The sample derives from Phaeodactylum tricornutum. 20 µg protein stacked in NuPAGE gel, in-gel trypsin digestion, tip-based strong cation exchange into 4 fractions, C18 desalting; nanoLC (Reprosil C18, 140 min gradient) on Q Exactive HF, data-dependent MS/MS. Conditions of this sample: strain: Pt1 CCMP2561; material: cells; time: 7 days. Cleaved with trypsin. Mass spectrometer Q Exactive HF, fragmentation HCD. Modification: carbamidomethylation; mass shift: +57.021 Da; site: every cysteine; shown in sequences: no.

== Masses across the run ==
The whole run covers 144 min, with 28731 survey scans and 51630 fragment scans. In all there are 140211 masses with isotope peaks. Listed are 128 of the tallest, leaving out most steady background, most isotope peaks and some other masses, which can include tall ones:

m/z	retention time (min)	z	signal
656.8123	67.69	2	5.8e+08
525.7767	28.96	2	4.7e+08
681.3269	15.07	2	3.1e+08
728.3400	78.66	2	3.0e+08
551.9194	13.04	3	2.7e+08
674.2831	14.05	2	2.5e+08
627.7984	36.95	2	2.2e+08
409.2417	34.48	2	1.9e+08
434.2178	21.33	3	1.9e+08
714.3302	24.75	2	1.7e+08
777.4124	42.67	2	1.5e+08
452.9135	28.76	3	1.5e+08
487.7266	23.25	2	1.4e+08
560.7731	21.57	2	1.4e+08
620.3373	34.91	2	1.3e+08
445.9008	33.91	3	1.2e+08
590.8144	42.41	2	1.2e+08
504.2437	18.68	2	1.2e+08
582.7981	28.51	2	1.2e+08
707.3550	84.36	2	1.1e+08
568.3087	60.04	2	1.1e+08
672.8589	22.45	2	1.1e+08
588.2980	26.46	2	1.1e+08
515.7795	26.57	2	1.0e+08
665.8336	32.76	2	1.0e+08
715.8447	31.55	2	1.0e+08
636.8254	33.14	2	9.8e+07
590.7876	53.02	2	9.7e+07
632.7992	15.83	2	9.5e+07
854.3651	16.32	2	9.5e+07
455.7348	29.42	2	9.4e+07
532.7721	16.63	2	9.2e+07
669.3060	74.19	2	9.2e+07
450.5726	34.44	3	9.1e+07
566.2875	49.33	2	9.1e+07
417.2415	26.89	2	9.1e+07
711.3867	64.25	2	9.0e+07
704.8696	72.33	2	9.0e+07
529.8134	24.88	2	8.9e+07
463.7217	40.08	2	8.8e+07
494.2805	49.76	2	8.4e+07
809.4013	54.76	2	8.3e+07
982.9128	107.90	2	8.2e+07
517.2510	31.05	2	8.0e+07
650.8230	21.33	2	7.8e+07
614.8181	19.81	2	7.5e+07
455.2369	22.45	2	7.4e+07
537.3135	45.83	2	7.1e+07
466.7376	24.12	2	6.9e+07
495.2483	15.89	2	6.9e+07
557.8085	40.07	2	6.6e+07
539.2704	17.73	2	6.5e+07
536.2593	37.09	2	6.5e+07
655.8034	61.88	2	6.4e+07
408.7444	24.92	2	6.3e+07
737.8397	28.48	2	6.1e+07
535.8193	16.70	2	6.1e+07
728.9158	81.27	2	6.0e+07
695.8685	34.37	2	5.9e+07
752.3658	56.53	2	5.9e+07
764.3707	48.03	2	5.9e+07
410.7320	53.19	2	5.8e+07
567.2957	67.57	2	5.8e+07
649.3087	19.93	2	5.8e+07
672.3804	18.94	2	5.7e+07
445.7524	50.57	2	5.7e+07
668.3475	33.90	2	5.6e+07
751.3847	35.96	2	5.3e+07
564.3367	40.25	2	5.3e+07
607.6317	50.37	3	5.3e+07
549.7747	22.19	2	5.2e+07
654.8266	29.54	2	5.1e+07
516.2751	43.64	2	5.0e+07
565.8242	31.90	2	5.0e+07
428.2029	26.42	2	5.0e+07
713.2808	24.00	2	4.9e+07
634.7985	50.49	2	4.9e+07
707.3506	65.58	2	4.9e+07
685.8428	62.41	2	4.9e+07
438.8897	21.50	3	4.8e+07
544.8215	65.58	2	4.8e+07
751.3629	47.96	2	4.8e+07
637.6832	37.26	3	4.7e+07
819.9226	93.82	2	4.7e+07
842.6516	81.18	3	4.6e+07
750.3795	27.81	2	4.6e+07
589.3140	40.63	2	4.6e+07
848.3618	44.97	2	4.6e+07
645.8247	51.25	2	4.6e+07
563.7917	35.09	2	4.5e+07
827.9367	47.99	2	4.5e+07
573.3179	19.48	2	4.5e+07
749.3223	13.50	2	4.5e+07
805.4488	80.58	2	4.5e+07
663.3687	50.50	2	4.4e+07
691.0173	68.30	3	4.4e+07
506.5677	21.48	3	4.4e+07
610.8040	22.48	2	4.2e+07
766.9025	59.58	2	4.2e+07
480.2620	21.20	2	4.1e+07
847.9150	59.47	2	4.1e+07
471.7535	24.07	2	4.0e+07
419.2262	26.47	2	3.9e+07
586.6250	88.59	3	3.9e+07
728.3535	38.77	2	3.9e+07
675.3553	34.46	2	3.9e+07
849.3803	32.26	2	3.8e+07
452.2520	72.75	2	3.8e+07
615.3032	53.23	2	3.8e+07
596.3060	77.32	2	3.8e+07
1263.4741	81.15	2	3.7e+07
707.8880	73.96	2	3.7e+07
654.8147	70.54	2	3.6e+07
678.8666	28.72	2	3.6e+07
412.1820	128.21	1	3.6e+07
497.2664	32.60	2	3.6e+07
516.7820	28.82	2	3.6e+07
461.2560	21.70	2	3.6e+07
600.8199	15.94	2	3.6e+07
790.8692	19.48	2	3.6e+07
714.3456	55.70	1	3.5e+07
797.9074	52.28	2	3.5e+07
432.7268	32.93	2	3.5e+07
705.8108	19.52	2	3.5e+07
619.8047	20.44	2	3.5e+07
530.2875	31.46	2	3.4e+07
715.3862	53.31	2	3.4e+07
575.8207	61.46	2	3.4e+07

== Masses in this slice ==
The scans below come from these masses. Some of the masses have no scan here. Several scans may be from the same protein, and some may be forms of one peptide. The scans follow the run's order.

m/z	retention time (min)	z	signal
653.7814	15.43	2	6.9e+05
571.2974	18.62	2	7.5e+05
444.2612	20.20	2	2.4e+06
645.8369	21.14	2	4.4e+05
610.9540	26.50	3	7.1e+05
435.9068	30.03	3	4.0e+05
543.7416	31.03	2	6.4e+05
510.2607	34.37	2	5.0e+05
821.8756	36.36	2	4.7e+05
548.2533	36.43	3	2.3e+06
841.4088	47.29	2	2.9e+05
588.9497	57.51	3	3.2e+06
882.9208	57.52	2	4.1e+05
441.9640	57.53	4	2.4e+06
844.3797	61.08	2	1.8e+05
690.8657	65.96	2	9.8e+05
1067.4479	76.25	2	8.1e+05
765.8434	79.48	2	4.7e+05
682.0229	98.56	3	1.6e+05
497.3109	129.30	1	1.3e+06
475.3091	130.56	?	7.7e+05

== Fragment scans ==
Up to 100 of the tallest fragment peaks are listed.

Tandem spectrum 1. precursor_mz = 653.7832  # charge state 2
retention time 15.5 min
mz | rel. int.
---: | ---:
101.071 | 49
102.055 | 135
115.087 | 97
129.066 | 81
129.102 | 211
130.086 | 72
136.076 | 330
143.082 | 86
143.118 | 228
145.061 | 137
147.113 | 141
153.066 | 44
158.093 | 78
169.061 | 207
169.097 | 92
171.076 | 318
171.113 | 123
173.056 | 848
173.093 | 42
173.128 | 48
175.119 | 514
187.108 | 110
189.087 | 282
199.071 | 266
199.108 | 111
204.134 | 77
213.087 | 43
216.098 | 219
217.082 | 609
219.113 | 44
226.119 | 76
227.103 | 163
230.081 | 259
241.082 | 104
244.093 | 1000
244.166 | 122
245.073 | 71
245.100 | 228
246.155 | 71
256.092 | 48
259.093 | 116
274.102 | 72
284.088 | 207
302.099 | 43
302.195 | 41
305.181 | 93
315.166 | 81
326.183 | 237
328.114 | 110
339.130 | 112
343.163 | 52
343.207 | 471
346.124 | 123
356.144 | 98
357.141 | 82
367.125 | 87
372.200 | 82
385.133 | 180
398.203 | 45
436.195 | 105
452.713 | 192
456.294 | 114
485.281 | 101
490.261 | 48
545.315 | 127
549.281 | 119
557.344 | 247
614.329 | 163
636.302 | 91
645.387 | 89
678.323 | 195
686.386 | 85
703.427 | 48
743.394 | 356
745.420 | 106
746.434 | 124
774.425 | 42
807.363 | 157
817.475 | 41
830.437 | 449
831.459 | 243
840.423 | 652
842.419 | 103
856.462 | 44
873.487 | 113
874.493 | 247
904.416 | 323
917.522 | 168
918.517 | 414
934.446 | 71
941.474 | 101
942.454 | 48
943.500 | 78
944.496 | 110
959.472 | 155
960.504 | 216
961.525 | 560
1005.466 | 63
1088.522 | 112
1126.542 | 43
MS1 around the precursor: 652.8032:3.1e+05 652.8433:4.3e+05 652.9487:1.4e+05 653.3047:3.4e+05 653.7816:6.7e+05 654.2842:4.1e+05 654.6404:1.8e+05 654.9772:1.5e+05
Peaks accounted for: 175.119 y_1, 436.195 y_3, 549.281 y_4, 678.323 y_5, 807.363 y_6, 904.416 y_7, 452.713 y_7^2, 1005.466 y_8, 302.099 b_3, 158.093 y_1-17, 372.200 y_3-64, 485.281 y_4-64, 614.329 y_5-64, 840.423 y_7-64, 941.474 y_8-64, 169.061 b_2-18, 284.088 b_3-18, 385.133 b_4-18, 102.055 a_1, 274.102 a_3
Best match: EGDTPEEIM[+15.9949]NR, probability 0.99
From: Protein phosphatase (PHATR_46903, B5Y454)

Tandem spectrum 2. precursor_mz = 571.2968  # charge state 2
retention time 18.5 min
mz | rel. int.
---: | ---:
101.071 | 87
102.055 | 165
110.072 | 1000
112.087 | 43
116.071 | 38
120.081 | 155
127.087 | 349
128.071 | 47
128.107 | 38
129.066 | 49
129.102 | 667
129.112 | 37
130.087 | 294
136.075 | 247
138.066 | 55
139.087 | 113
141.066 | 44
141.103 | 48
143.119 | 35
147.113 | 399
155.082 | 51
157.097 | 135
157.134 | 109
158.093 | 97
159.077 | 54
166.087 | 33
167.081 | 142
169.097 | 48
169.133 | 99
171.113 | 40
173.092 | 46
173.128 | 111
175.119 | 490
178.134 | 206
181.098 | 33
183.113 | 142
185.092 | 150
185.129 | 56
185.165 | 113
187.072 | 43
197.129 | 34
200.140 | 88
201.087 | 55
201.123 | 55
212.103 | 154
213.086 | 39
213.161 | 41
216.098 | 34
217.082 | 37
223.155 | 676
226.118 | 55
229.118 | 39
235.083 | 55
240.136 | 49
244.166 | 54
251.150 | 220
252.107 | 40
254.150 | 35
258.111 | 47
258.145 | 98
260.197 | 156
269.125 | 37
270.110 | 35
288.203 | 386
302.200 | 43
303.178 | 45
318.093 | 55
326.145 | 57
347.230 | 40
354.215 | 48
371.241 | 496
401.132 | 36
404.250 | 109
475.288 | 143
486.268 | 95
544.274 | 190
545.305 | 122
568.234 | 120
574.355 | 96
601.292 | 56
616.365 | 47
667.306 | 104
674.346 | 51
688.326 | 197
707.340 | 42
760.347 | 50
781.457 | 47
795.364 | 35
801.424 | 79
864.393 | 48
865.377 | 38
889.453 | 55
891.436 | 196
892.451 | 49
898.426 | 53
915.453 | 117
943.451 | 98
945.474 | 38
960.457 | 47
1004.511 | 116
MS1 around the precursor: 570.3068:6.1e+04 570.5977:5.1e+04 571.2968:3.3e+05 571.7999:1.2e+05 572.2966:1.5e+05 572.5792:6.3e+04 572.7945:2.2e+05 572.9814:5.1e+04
Peaks accounted for: 147.113 y_1, 260.197 y_2, 347.230 y_3, 404.250 y_4, 475.288 y_5, 574.355 y_6, 891.436 y_9, 251.150 b_2, 568.234 b_5, 667.306 b_6, 795.364 b_8, 129.102 y_1-18, 130.087 y_1-17, 864.393 b_9-18, 223.155 a_2, 216.098 internal-AGS, 240.136 internal-GSL-18, 258.145 internal-GSL, 318.093 internal-DSD, 110.072 imm(H)
Best match: HIDSDVAGSLK, probability 0.99
From: Protein phosphatase (PHATR_46903, B5Y454)

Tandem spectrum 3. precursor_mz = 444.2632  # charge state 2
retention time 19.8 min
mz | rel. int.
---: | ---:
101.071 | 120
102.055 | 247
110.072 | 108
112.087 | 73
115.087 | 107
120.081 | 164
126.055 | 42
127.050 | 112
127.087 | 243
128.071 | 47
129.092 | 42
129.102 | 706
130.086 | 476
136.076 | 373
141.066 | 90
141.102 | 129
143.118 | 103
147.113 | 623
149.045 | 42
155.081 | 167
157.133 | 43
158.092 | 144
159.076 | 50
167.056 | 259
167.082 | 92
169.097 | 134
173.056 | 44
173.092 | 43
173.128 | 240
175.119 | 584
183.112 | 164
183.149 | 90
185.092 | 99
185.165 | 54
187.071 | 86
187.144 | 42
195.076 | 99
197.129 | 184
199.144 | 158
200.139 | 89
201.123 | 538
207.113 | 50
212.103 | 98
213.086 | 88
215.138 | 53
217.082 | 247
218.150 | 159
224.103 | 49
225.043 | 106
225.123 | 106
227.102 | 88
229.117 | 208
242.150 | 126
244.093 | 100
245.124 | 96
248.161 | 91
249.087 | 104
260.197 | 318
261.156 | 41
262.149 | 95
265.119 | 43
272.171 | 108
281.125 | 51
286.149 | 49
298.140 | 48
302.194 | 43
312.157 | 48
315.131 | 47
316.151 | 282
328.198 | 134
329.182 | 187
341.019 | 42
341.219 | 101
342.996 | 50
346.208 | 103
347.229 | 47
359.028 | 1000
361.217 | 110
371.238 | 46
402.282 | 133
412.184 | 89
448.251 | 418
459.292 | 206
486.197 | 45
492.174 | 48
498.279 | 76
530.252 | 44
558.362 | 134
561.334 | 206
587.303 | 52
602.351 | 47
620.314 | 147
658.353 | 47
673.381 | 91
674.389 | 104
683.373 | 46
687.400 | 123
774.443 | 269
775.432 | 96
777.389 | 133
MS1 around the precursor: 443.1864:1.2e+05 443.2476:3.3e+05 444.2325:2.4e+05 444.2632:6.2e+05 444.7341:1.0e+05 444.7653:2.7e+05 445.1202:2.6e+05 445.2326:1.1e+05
Peaks accounted for: 147.113 y_1, 218.150 y_2, 346.208 y_3, 459.292 y_4, 558.362 y_5, 687.400 y_6, 774.443 y_7, 201.123 b_2, 129.102 y_1-18, 130.086 y_1-17, 200.139 y_2-18, 328.198 y_3-18, 329.182 y_3-17, 183.112 b_2-18, 312.157 b_3-18, 173.128 a_2, 298.140 internal-SEV-18, 316.151 internal-SEV, 341.219 internal-VLQ, 101.071 imm(Q), 102.055 imm(E)
Best match: ISEVLQAK, probability 0.99
From: Protein phosphatase (PHATR_46903, B5Y454)

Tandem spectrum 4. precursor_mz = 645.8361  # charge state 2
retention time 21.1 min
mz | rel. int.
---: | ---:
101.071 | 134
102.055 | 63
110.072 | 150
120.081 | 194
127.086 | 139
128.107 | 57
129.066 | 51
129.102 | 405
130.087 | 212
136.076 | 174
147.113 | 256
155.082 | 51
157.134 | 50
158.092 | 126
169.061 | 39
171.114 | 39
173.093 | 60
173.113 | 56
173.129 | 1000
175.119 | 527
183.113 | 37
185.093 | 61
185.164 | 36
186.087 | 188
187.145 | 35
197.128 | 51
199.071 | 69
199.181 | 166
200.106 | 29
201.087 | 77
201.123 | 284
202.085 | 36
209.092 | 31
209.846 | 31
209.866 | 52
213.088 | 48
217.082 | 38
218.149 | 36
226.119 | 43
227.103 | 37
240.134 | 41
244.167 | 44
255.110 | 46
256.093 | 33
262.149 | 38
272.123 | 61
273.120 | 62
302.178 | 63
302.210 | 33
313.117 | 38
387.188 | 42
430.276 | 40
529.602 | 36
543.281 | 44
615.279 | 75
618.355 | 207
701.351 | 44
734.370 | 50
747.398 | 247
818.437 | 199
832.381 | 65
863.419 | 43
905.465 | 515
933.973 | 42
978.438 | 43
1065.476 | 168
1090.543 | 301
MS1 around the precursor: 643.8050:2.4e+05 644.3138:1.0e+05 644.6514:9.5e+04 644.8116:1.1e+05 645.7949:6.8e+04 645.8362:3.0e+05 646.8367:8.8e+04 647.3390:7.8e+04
Peaks accounted for: 175.119 y_1, 430.276 y_4, 618.355 y_6, 747.398 y_7, 818.437 y_8, 905.465 y_9, 1090.543 y_11, 201.123 b_2, 158.092 y_1-17, 183.113 b_2-18, 240.134 b_3-18, 173.129 a_2, 155.082 internal-TA-18, 171.114 internal-IG, 173.093 internal-TA, 186.087 internal-GQ, 199.071 internal-ES-18, 201.087 internal-AE, 217.082 internal-ES, 255.110 internal-GQS-18, 273.120 internal-GQS, 101.071 imm(Q), 102.055 imm(E)
Best match: SIGQSAESTAAIR, probability 0.99
From: Uncharacterized protein (PTTT1_LOCUS25276, A0A8J9X3Y7)

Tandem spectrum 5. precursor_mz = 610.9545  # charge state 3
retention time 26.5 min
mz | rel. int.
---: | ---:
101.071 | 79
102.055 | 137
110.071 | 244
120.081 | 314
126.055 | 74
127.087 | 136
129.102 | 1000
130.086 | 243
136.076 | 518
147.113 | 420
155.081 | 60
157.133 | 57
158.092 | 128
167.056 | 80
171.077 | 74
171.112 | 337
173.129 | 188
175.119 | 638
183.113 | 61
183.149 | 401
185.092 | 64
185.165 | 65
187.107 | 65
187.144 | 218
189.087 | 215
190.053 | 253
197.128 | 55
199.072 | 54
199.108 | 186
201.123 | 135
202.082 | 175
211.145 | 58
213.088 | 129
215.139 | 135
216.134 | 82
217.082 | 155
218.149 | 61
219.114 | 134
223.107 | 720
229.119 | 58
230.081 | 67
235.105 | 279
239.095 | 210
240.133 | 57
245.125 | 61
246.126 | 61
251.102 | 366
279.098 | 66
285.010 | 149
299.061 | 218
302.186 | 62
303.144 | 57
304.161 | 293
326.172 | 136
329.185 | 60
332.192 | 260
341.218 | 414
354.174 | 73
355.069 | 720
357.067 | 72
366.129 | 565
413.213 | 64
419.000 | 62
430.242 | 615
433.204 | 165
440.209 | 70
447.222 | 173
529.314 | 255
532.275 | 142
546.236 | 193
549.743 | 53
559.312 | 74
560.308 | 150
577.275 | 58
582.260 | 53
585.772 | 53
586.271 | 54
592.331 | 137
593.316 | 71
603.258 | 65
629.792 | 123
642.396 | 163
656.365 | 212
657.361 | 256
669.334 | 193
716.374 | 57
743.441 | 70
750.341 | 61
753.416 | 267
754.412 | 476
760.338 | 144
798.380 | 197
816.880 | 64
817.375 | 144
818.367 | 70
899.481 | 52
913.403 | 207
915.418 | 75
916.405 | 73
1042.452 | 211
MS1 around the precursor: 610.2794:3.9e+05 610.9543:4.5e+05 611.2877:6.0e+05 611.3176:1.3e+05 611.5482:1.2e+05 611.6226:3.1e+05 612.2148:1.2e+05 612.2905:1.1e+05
Peaks accounted for: 175.119 y_1, 304.161 y_2, 433.204 y_3, 532.275 y_4, 669.334 y_5, 798.380 y_6, 913.403 y_7, 1042.452 y_8, 585.772 y_9^2, 760.338 y_12^2, 816.880 y_13^2, 577.275 y_14^3, 199.108 b_2, 158.092 y_1-17, 171.112 a_2, 102.055 imm(E), 110.071 imm(H), 120.081 imm(F), 586.271 y_9^2 isotope
Best match: TPIDFSKEDEHVEER, probability 0.99
From: Protein phosphatase (PHATR_46903, B5Y454)

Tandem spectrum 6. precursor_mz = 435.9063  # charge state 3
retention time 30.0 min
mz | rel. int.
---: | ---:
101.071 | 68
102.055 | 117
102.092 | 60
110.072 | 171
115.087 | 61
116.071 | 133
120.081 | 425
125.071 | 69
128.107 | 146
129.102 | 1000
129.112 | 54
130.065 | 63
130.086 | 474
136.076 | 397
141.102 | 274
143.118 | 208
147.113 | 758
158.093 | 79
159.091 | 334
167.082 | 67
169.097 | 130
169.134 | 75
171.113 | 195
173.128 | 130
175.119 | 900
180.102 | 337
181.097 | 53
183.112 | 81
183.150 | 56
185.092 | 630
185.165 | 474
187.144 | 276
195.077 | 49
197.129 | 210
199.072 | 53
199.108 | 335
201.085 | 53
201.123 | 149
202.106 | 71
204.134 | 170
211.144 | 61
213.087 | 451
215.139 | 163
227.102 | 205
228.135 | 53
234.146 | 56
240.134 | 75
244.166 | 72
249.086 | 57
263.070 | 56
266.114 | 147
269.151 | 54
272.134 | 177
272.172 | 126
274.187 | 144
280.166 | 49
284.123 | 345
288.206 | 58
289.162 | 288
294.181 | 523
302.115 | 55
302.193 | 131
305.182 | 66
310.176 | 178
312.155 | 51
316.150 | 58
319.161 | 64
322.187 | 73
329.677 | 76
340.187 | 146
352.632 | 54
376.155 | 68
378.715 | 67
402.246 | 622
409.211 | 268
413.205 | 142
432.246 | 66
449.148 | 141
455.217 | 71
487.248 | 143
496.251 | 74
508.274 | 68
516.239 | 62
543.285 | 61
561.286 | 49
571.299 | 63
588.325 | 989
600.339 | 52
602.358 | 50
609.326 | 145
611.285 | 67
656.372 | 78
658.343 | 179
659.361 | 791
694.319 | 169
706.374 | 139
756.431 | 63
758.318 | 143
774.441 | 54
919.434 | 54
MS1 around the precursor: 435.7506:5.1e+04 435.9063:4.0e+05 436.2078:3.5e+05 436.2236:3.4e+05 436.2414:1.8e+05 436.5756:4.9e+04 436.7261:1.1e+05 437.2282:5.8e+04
Peaks accounted for: 147.113 y_1, 294.181 y_2, 409.211 y_3, 508.274 y_4, 609.326 y_5, 706.374 y_6, 129.102 b_2^2, 487.248 b_4, 600.339 b_5, 130.086 y_1-17, 340.187 b_6-18^2, 571.299 b_10-18^2, 316.150 internal-TVD, 413.205 internal-PTVD, 120.081 imm(F)
Best match: KKDDLPTVDFK, probability 0.99
From: NADP-dependent oxidoreductase domain-containing protein (PTTT1_LOCUS48440, A0A8J9SI67)
Apparently also in the isolation window: DPAWINR, 2+, precursor 436.22. Ions: 175.119 y_1, 213.087 b_2, 284.123 b_3, 289.162 y_2, 402.246 y_3, 588.325 y_4, 659.361 y_5

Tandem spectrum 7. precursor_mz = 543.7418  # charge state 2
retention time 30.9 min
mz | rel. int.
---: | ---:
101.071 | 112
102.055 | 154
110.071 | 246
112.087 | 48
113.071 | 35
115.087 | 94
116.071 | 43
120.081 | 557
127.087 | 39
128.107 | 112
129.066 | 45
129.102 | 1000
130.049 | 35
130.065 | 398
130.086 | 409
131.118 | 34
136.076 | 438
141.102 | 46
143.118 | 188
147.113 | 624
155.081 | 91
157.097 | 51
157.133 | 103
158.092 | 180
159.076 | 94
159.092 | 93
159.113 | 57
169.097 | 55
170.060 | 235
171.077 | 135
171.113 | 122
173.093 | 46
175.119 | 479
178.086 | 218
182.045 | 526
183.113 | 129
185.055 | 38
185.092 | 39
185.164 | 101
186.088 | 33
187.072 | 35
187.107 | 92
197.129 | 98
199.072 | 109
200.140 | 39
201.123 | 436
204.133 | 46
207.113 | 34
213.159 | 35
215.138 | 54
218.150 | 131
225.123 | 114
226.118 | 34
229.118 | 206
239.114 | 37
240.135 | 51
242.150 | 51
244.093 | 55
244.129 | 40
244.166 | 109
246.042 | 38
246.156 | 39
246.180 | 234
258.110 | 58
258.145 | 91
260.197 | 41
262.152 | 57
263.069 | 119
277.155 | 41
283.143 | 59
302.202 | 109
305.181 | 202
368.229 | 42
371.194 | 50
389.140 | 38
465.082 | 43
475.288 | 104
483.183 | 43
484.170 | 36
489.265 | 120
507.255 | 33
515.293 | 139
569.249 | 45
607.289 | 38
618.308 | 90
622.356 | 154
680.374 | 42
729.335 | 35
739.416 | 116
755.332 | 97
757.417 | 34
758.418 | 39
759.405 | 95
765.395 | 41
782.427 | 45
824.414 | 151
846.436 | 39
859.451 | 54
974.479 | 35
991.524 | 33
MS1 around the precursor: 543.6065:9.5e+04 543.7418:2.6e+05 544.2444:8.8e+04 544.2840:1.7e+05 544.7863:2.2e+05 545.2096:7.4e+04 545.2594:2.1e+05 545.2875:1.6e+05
Peaks accounted for: 147.113 y_1, 218.150 y_2, 305.181 y_3, 475.288 y_5, 622.356 y_6, 824.414 y_8, 263.069 b_2, 129.102 y_1-18, 130.086 y_1-17, 200.140 y_2-18, 201.123 y_2-17, 199.072 b_2-64, 240.135 internal-GLS-18, 258.145 internal-GLS, 120.081 imm(F)
Best match: DM[+15.9949]SDFGLSAK, probability 0.90
From: Protein phosphatase (PHATR_46903, B5Y454)

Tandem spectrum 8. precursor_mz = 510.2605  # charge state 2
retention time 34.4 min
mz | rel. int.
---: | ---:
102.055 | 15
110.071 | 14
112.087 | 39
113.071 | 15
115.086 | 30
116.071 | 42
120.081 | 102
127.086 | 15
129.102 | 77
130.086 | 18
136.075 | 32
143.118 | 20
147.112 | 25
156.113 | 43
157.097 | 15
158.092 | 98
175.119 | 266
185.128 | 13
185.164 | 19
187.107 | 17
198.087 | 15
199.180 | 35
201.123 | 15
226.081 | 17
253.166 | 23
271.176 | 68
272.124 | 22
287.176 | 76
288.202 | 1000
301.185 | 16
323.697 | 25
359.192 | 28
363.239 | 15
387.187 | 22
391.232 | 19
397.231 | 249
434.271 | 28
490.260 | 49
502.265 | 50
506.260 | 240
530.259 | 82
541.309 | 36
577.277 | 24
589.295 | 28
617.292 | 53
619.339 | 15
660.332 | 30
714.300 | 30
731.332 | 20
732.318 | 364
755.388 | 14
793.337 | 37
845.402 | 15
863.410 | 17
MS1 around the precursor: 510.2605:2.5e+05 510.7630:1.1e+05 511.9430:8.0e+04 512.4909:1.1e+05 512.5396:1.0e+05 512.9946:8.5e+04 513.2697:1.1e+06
Peaks accounted for: 175.119 y_1, 288.202 y_2, 490.260 y_4, 530.259 b_4, 617.292 b_5, 732.318 b_6, 845.402 b_7, 158.092 y_1-17, 271.176 y_2-17, 714.300 b_6-18, 116.071 a_1, 502.265 a_4, 589.295 a_5, 102.055 imm(E), 112.087 imm(R-17)
Best match: [+42.0106]-TERTSDIR, probability 0.80
From: Protein phosphatase (PHATR_46903, B5Y454), if the peptide is right

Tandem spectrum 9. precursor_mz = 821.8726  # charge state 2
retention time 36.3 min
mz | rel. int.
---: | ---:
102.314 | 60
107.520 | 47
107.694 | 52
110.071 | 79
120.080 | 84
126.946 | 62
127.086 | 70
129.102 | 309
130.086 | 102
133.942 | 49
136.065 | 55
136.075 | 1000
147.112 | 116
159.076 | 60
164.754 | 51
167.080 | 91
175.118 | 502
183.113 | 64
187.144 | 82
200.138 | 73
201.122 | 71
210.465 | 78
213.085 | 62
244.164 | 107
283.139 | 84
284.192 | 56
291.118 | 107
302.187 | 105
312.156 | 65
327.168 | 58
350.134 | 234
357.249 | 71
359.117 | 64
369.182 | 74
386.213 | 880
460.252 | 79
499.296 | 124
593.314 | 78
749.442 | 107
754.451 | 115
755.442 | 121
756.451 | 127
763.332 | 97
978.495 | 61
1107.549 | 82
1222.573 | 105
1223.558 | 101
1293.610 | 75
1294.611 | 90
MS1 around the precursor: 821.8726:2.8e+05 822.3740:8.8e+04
Peaks accounted for: 175.118 y_1, 386.213 y_3, 499.296 y_4, 749.442 y_6, 1107.549 y_9, 1222.573 y_10, 1293.610 y_11, 350.134 b_3, 369.182 y_3-17, 159.076 a_2, 359.117 internal-DEN, 110.071 imm(H), 136.075 imm(Y), 1294.611 y_11 isotope
Best match: ADYADENDLHIPNR, probability 0.99
From: NADP-dependent oxidoreductase domain-containing protein (PTTT1_LOCUS48440, A0A8J9SI67)

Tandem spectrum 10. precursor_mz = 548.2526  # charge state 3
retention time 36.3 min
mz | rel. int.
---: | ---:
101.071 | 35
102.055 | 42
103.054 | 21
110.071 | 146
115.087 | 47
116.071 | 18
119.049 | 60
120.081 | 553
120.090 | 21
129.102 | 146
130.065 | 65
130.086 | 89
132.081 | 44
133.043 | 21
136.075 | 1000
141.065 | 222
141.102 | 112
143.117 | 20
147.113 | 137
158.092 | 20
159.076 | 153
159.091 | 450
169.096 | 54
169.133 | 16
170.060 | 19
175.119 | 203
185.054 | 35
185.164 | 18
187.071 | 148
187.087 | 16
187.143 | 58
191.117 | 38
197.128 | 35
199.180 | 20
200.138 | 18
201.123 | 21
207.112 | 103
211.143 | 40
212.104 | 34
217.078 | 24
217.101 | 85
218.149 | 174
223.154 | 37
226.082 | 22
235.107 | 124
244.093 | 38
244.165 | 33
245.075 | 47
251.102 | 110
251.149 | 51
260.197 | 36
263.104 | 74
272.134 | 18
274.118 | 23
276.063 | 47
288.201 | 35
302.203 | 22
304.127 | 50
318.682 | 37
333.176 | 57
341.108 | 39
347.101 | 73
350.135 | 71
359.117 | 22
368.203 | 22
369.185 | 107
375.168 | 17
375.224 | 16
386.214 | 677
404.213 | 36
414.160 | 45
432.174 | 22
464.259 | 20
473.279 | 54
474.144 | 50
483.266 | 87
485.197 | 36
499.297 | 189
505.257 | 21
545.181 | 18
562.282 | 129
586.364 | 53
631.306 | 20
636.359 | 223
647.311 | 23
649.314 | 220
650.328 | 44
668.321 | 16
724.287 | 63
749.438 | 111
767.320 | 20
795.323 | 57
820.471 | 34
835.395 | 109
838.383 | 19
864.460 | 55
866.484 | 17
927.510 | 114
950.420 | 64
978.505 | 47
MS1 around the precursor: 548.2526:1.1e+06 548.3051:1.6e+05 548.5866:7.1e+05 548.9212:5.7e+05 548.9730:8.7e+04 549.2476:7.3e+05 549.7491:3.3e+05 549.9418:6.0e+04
Same neutral mass as scan 9, at another charge and at about the same time. Recurring here: scan 9's b_3, y_1, y_3, y_4 and y_6.
Peaks accounted for: 175.119 y_1, 386.214 y_3, 499.297 y_4, 636.359 y_5, 318.682 y_5^2, 749.438 y_6, 375.224 y_6^2, 864.460 y_7, 978.505 y_8, 647.311 y_11^2, 187.071 b_2, 350.135 b_3, 158.092 y_1-17, 272.134 y_2-17, 368.203 y_3-18, 369.185 y_3-17, 159.076 a_2, 341.108 internal-DEN-18, 359.117 internal-DEN, 474.144 internal-DEND, 102.055 imm(E), 110.071 imm(H), 136.075 imm(Y)
Best match: ADYADENDLHIPNR, probability 0.99
From: NADP-dependent oxidoreductase domain-containing protein (PTTT1_LOCUS48440, A0A8J9SI67)
Apparently also in the isolation window: CDAYLAAVGR, 2+, precursor 548.26. Ions: 276.063 b_2, 347.101 b_3, 473.279 y_5, 586.364 y_6, 820.471 y_8

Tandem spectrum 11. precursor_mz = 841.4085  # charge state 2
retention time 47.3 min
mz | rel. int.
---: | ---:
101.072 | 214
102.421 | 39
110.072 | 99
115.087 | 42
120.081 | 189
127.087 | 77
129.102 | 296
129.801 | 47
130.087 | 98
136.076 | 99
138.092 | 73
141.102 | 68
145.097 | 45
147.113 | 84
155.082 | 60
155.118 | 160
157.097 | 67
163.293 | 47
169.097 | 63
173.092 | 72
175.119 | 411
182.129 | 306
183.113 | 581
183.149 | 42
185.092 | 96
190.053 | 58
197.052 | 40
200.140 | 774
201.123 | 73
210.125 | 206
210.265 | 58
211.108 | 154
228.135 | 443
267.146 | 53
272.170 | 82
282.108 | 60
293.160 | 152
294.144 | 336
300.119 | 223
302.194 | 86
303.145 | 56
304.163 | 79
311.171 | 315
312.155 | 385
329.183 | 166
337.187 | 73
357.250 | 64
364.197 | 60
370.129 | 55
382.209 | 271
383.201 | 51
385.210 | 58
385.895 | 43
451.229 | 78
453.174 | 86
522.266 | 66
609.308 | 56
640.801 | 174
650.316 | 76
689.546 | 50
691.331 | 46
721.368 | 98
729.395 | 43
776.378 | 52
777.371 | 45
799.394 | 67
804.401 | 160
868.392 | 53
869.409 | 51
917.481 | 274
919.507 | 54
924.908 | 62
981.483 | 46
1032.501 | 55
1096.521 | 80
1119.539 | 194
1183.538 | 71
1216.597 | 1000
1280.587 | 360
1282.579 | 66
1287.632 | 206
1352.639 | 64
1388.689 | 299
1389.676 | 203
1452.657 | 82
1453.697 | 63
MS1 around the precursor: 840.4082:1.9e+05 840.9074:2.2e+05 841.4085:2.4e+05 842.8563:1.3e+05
Peaks accounted for: 175.119 y_1, 304.163 y_2, 451.229 y_3, 522.266 y_4, 650.316 y_5, 721.368 y_6, 868.392 y_7, 981.483 y_8, 1096.521 y_9, 1183.538 y_10, 1280.587 y_11, 640.801 y_11^2, 1452.657 y_13, 776.378 y_14^2, 228.135 b_2, 329.183 b_3, 804.401 y_7-64, 917.481 y_8-64, 1119.539 y_10-64, 1216.597 y_11-64, 1287.632 y_12-64, 1388.689 y_13-64, 210.125 b_2-18, 211.108 b_2-17, 311.171 b_3-18, 312.155 b_3-17, 382.209 b_4-18, 101.072 a_1, 200.140 a_2, 282.108 internal-PSD-18, 300.119 internal-PSD, 120.081 imm(F)
Best match: QVTAPSDIM[+15.9949]AQAFER via the M+2 peak, probability 0.99
From: Protein phosphatase (PHATR_46903, B5Y454)

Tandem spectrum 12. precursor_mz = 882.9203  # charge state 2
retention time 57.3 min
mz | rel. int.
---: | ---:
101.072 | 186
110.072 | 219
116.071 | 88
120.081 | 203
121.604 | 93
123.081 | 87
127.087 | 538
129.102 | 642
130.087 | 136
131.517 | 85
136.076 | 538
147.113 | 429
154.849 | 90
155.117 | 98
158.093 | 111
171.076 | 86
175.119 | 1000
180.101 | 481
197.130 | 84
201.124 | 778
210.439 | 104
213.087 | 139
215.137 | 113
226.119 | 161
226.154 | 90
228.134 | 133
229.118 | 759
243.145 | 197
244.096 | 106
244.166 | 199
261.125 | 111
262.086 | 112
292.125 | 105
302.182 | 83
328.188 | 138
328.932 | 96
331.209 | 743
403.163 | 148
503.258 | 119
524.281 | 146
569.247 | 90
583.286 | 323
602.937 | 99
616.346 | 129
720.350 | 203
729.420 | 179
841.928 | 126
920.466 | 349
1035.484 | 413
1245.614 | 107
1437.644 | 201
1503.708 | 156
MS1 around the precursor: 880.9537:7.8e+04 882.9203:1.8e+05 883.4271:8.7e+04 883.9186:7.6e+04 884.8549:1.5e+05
Peaks accounted for: 175.119 y_1, 503.258 y_4, 616.346 y_5, 729.420 y_6, 1245.614 y_10, 1503.708 y_12, 261.125 b_2, 158.093 y_1-17, 197.130 b_2-64, 101.072 imm(Q)
Best match: LM[+15.9949]EECENILLEAQR via the M+1 peak, probability 0.85
From: Protein phosphatase (PHATR_46903, B5Y454)

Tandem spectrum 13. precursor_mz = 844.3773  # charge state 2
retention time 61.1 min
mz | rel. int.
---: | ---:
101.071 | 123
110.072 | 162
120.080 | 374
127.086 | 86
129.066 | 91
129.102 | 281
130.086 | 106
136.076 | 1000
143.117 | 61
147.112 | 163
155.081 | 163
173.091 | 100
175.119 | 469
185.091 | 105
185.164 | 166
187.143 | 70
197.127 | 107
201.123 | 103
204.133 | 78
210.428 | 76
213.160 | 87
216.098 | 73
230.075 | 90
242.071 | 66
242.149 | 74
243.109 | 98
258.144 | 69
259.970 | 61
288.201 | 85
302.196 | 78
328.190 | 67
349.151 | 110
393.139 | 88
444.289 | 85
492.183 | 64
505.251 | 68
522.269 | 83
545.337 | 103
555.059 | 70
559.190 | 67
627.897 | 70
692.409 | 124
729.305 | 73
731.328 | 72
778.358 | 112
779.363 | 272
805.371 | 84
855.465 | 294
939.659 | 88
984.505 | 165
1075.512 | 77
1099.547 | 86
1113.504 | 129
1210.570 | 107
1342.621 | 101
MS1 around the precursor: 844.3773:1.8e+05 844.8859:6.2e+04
Peaks accounted for: 175.119 y_1, 288.201 y_2, 444.289 y_4, 545.337 y_5, 692.409 y_6, 855.465 y_7, 984.505 y_8, 1099.547 y_9, 1342.621 y_11, 1210.570 y_10-17, 242.071 b_3-17, 185.164 internal-VL-28, 213.160 internal-VL, 258.144 internal-TGV, 101.071 imm(Q), 120.080 imm(F), 136.076 imm(Y)
Best match: GNSSDQDEYFTGVLR, probability 0.99
From: Uncharacterized protein (PTTT1_LOCUS25276, A0A8J9X3Y7)

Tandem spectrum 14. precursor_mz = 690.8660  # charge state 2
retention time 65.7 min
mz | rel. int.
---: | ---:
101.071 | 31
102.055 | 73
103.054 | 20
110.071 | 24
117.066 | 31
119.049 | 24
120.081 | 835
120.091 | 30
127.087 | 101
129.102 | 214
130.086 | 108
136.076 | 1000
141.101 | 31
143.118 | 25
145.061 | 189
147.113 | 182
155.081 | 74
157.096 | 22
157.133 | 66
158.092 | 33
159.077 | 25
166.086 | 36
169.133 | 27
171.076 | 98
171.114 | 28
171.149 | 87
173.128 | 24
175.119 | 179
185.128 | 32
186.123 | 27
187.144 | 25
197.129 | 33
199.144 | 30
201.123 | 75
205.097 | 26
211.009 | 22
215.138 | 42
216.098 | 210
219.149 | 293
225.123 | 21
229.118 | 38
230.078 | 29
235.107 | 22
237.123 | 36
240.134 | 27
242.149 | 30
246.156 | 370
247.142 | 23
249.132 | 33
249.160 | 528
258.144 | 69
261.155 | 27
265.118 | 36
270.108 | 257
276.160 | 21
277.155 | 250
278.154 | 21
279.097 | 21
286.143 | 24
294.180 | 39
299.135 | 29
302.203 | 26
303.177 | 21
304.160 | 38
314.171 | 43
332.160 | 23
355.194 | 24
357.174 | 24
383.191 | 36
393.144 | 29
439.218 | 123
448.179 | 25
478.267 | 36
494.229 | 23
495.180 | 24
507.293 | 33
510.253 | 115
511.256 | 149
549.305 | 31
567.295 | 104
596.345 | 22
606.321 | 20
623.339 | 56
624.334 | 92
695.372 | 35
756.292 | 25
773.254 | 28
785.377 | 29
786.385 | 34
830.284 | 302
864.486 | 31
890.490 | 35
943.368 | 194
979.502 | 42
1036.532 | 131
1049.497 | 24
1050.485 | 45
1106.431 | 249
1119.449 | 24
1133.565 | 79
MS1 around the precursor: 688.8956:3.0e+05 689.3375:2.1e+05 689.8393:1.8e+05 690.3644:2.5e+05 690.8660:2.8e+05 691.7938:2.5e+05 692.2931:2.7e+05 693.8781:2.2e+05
Peaks accounted for: 147.113 y_1, 276.160 y_2, 439.218 y_3, 510.253 y_4, 623.339 y_5, 864.486 y_7, 979.502 y_8, 1036.532 y_9, 1133.565 y_10, 567.295 y_10^2, 247.142 b_2, 129.102 y_1-18, 130.086 y_1-17, 258.144 y_2-18, 606.321 y_5-17, 219.149 a_2, 270.108 internal-PGD, 357.174 internal-DLQ, 383.191 internal-PGDL, 624.334 internal-PGDLQL, 101.071 imm(Q), 102.055 imm(E), 120.081 imm(F), 136.076 imm(Y), 511.256 y_4 isotope
Best match: FVPGDLQLAYEK via the M+1 peak, probability 0.99
From: NADP-dependent oxidoreductase domain-containing protein (PTTT1_LOCUS48440, A0A8J9SI67)

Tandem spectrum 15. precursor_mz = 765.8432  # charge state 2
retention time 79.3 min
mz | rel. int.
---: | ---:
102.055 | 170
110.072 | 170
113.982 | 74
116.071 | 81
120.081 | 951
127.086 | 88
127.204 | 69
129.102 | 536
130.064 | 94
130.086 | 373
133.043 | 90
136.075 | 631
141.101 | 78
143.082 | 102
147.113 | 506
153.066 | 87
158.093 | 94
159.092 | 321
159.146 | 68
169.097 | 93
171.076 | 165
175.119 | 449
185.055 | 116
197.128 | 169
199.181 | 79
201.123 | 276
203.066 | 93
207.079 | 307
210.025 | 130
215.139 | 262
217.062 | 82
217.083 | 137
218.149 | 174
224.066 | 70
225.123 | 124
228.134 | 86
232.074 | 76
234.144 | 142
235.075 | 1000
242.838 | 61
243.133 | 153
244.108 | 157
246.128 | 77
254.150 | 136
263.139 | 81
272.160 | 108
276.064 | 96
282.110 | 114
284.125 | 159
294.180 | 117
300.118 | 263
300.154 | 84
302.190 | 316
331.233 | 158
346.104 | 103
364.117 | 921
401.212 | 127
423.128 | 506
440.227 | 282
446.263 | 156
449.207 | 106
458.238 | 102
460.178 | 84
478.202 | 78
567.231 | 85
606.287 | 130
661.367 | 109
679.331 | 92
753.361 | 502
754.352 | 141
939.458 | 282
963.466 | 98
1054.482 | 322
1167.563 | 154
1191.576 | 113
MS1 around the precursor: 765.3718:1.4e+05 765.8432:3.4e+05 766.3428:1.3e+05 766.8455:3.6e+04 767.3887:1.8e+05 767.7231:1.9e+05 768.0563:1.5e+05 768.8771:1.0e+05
Peaks accounted for: 147.113 y_1, 218.149 y_2, 331.233 y_3, 446.263 y_4, 606.287 y_5, 753.361 y_6, 939.458 y_8, 1054.482 y_9, 1167.563 y_10, 235.075 b_2, 364.117 b_3, 129.102 y_1-18, 130.086 y_1-17, 201.123 y_2-17, 171.076 b_2-64, 217.062 b_2-18, 300.118 b_3-64, 346.104 b_3-18, 207.079 a_2, 185.055 internal-DS-18, 203.066 internal-DS, 215.139 internal-EI-28, 217.083 internal-SE, 225.123 internal-EI-18, 243.133 internal-EI, 276.064 internal-CD, 300.154 internal-DIA, 102.055 imm(E), 120.081 imm(F), 133.043 imm(C(cam))
Best match: M[+15.9949]SEIDSVFCDIAK, probability 0.99
From: DSBA-like thioredoxin domain-containing protein (PTTT1_LOCUS28560, A0A8J9S989)

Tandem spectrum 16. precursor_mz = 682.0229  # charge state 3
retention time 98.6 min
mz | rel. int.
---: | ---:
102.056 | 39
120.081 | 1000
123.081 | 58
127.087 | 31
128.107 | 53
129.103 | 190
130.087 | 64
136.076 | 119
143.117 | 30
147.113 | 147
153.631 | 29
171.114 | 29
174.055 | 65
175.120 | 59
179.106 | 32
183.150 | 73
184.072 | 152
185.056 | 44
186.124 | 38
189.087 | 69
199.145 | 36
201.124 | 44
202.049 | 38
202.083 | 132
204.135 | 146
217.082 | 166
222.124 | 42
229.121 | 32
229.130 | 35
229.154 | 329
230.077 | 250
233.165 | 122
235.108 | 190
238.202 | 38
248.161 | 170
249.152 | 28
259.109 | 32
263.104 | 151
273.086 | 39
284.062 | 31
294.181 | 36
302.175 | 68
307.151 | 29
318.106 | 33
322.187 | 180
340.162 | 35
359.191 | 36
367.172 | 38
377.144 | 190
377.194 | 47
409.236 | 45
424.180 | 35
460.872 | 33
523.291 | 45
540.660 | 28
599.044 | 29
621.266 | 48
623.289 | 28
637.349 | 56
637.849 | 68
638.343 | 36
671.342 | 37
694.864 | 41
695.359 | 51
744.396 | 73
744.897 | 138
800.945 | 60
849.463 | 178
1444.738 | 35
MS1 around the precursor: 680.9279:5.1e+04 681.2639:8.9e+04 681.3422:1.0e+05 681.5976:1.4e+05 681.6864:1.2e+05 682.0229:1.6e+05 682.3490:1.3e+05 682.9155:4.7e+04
Peaks accounted for: 175.120 y_1, 322.187 y_2, 409.236 y_6^2, 523.291 y_8^2, 637.349 y_10^2, 694.864 y_11^2, 744.396 y_12^2, 800.945 y_13^2, 849.463 y_14^2, 217.082 b_2, 189.087 a_2, 102.056 imm(E), 120.081 imm(F), 637.849 y_10^2 isotope, 744.897 y_12^2 isotope
Best match: TDEPIVDLDLDRLPEFR via the M+1 peak, probability 0.99
From: NADP-dependent oxidoreductase domain-containing protein (PTTT1_LOCUS48440, A0A8J9SI67)

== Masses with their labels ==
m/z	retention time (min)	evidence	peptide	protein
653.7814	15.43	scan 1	EGDTPEEIM[+15.9949]NR	Protein phosphatase (B5Y454)
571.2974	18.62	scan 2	HIDSDVAGSLK	Protein phosphatase (B5Y454)
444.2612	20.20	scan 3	ISEVLQAK	Protein phosphatase (B5Y454)
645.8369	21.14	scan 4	SIGQSAESTAAIR	Uncharacterized protein (A0A8J9X3Y7)
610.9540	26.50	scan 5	TPIDFSKEDEHVEER	Protein phosphatase (B5Y454)
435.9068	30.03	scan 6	KKDDLPTVDFK	NADP-dependent oxidoreductase domain-containing protein (A0A8J9SI67)
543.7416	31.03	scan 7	DM[+15.9949]SDFGLSAK	Protein phosphatase (B5Y454)
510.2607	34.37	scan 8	[+42.0106]-TERTSDIR (uncertain)	Protein phosphatase (B5Y454), if the peptide is right
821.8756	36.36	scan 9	ADYADENDLHIPNR	NADP-dependent oxidoreductase domain-containing protein (A0A8J9SI67)
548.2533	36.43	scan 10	ADYADENDLHIPNR	NADP-dependent oxidoreductase domain-containing protein (A0A8J9SI67)
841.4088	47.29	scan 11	QVTAPSDIM[+15.9949]AQAFER via the M+2 peak	Protein phosphatase (B5Y454)
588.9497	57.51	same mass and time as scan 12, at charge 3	LM[+15.9949]EECENILLEAQR via the M+1 peak	Protein phosphatase (B5Y454)
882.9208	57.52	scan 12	LM[+15.9949]EECENILLEAQR via the M+1 peak	Protein phosphatase (B5Y454)
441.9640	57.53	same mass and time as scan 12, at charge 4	LM[+15.9949]EECENILLEAQR via the M+1 peak	Protein phosphatase (B5Y454)
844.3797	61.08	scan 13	GNSSDQDEYFTGVLR	Uncharacterized protein (A0A8J9X3Y7)
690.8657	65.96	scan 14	FVPGDLQLAYEK via the M+1 peak	NADP-dependent oxidoreductase domain-containing protein (A0A8J9SI67)
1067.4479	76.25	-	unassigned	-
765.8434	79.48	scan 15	M[+15.9949]SEIDSVFCDIAK	DSBA-like thioredoxin domain-containing protein (A0A8J9S989)
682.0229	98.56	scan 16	TDEPIVDLDLDRLPEFR via the M+1 peak	NADP-dependent oxidoreductase domain-containing protein (A0A8J9SI67)
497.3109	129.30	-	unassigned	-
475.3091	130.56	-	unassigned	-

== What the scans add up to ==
- Scans 1, 2, 3, 5, 7, 11 and 12: 7 peptides of Protein phosphatase (PHATR_46903, B5Y454). These scans cover residues 100-114, 124-131, 192-202, 255-264, 408-421, 432-446 and 485-495 of its 682 residues. Scan 8 may belong here too.
- Scans 4 and 13: 2 peptides of Uncharacterized protein (PTTT1_LOCUS25276, A0A8J9X3Y7). These scans cover residues 3-15 and 119-133 of its 323 residues.
- Scans 6, 9, 10, 14 and 16: 4 peptides of NADP-dependent oxidoreductase domain-containing protein (PTTT1_LOCUS48440, A0A8J9SI67). These scans cover residues 98-114, 139-163 and 194-205 of its 505 residues.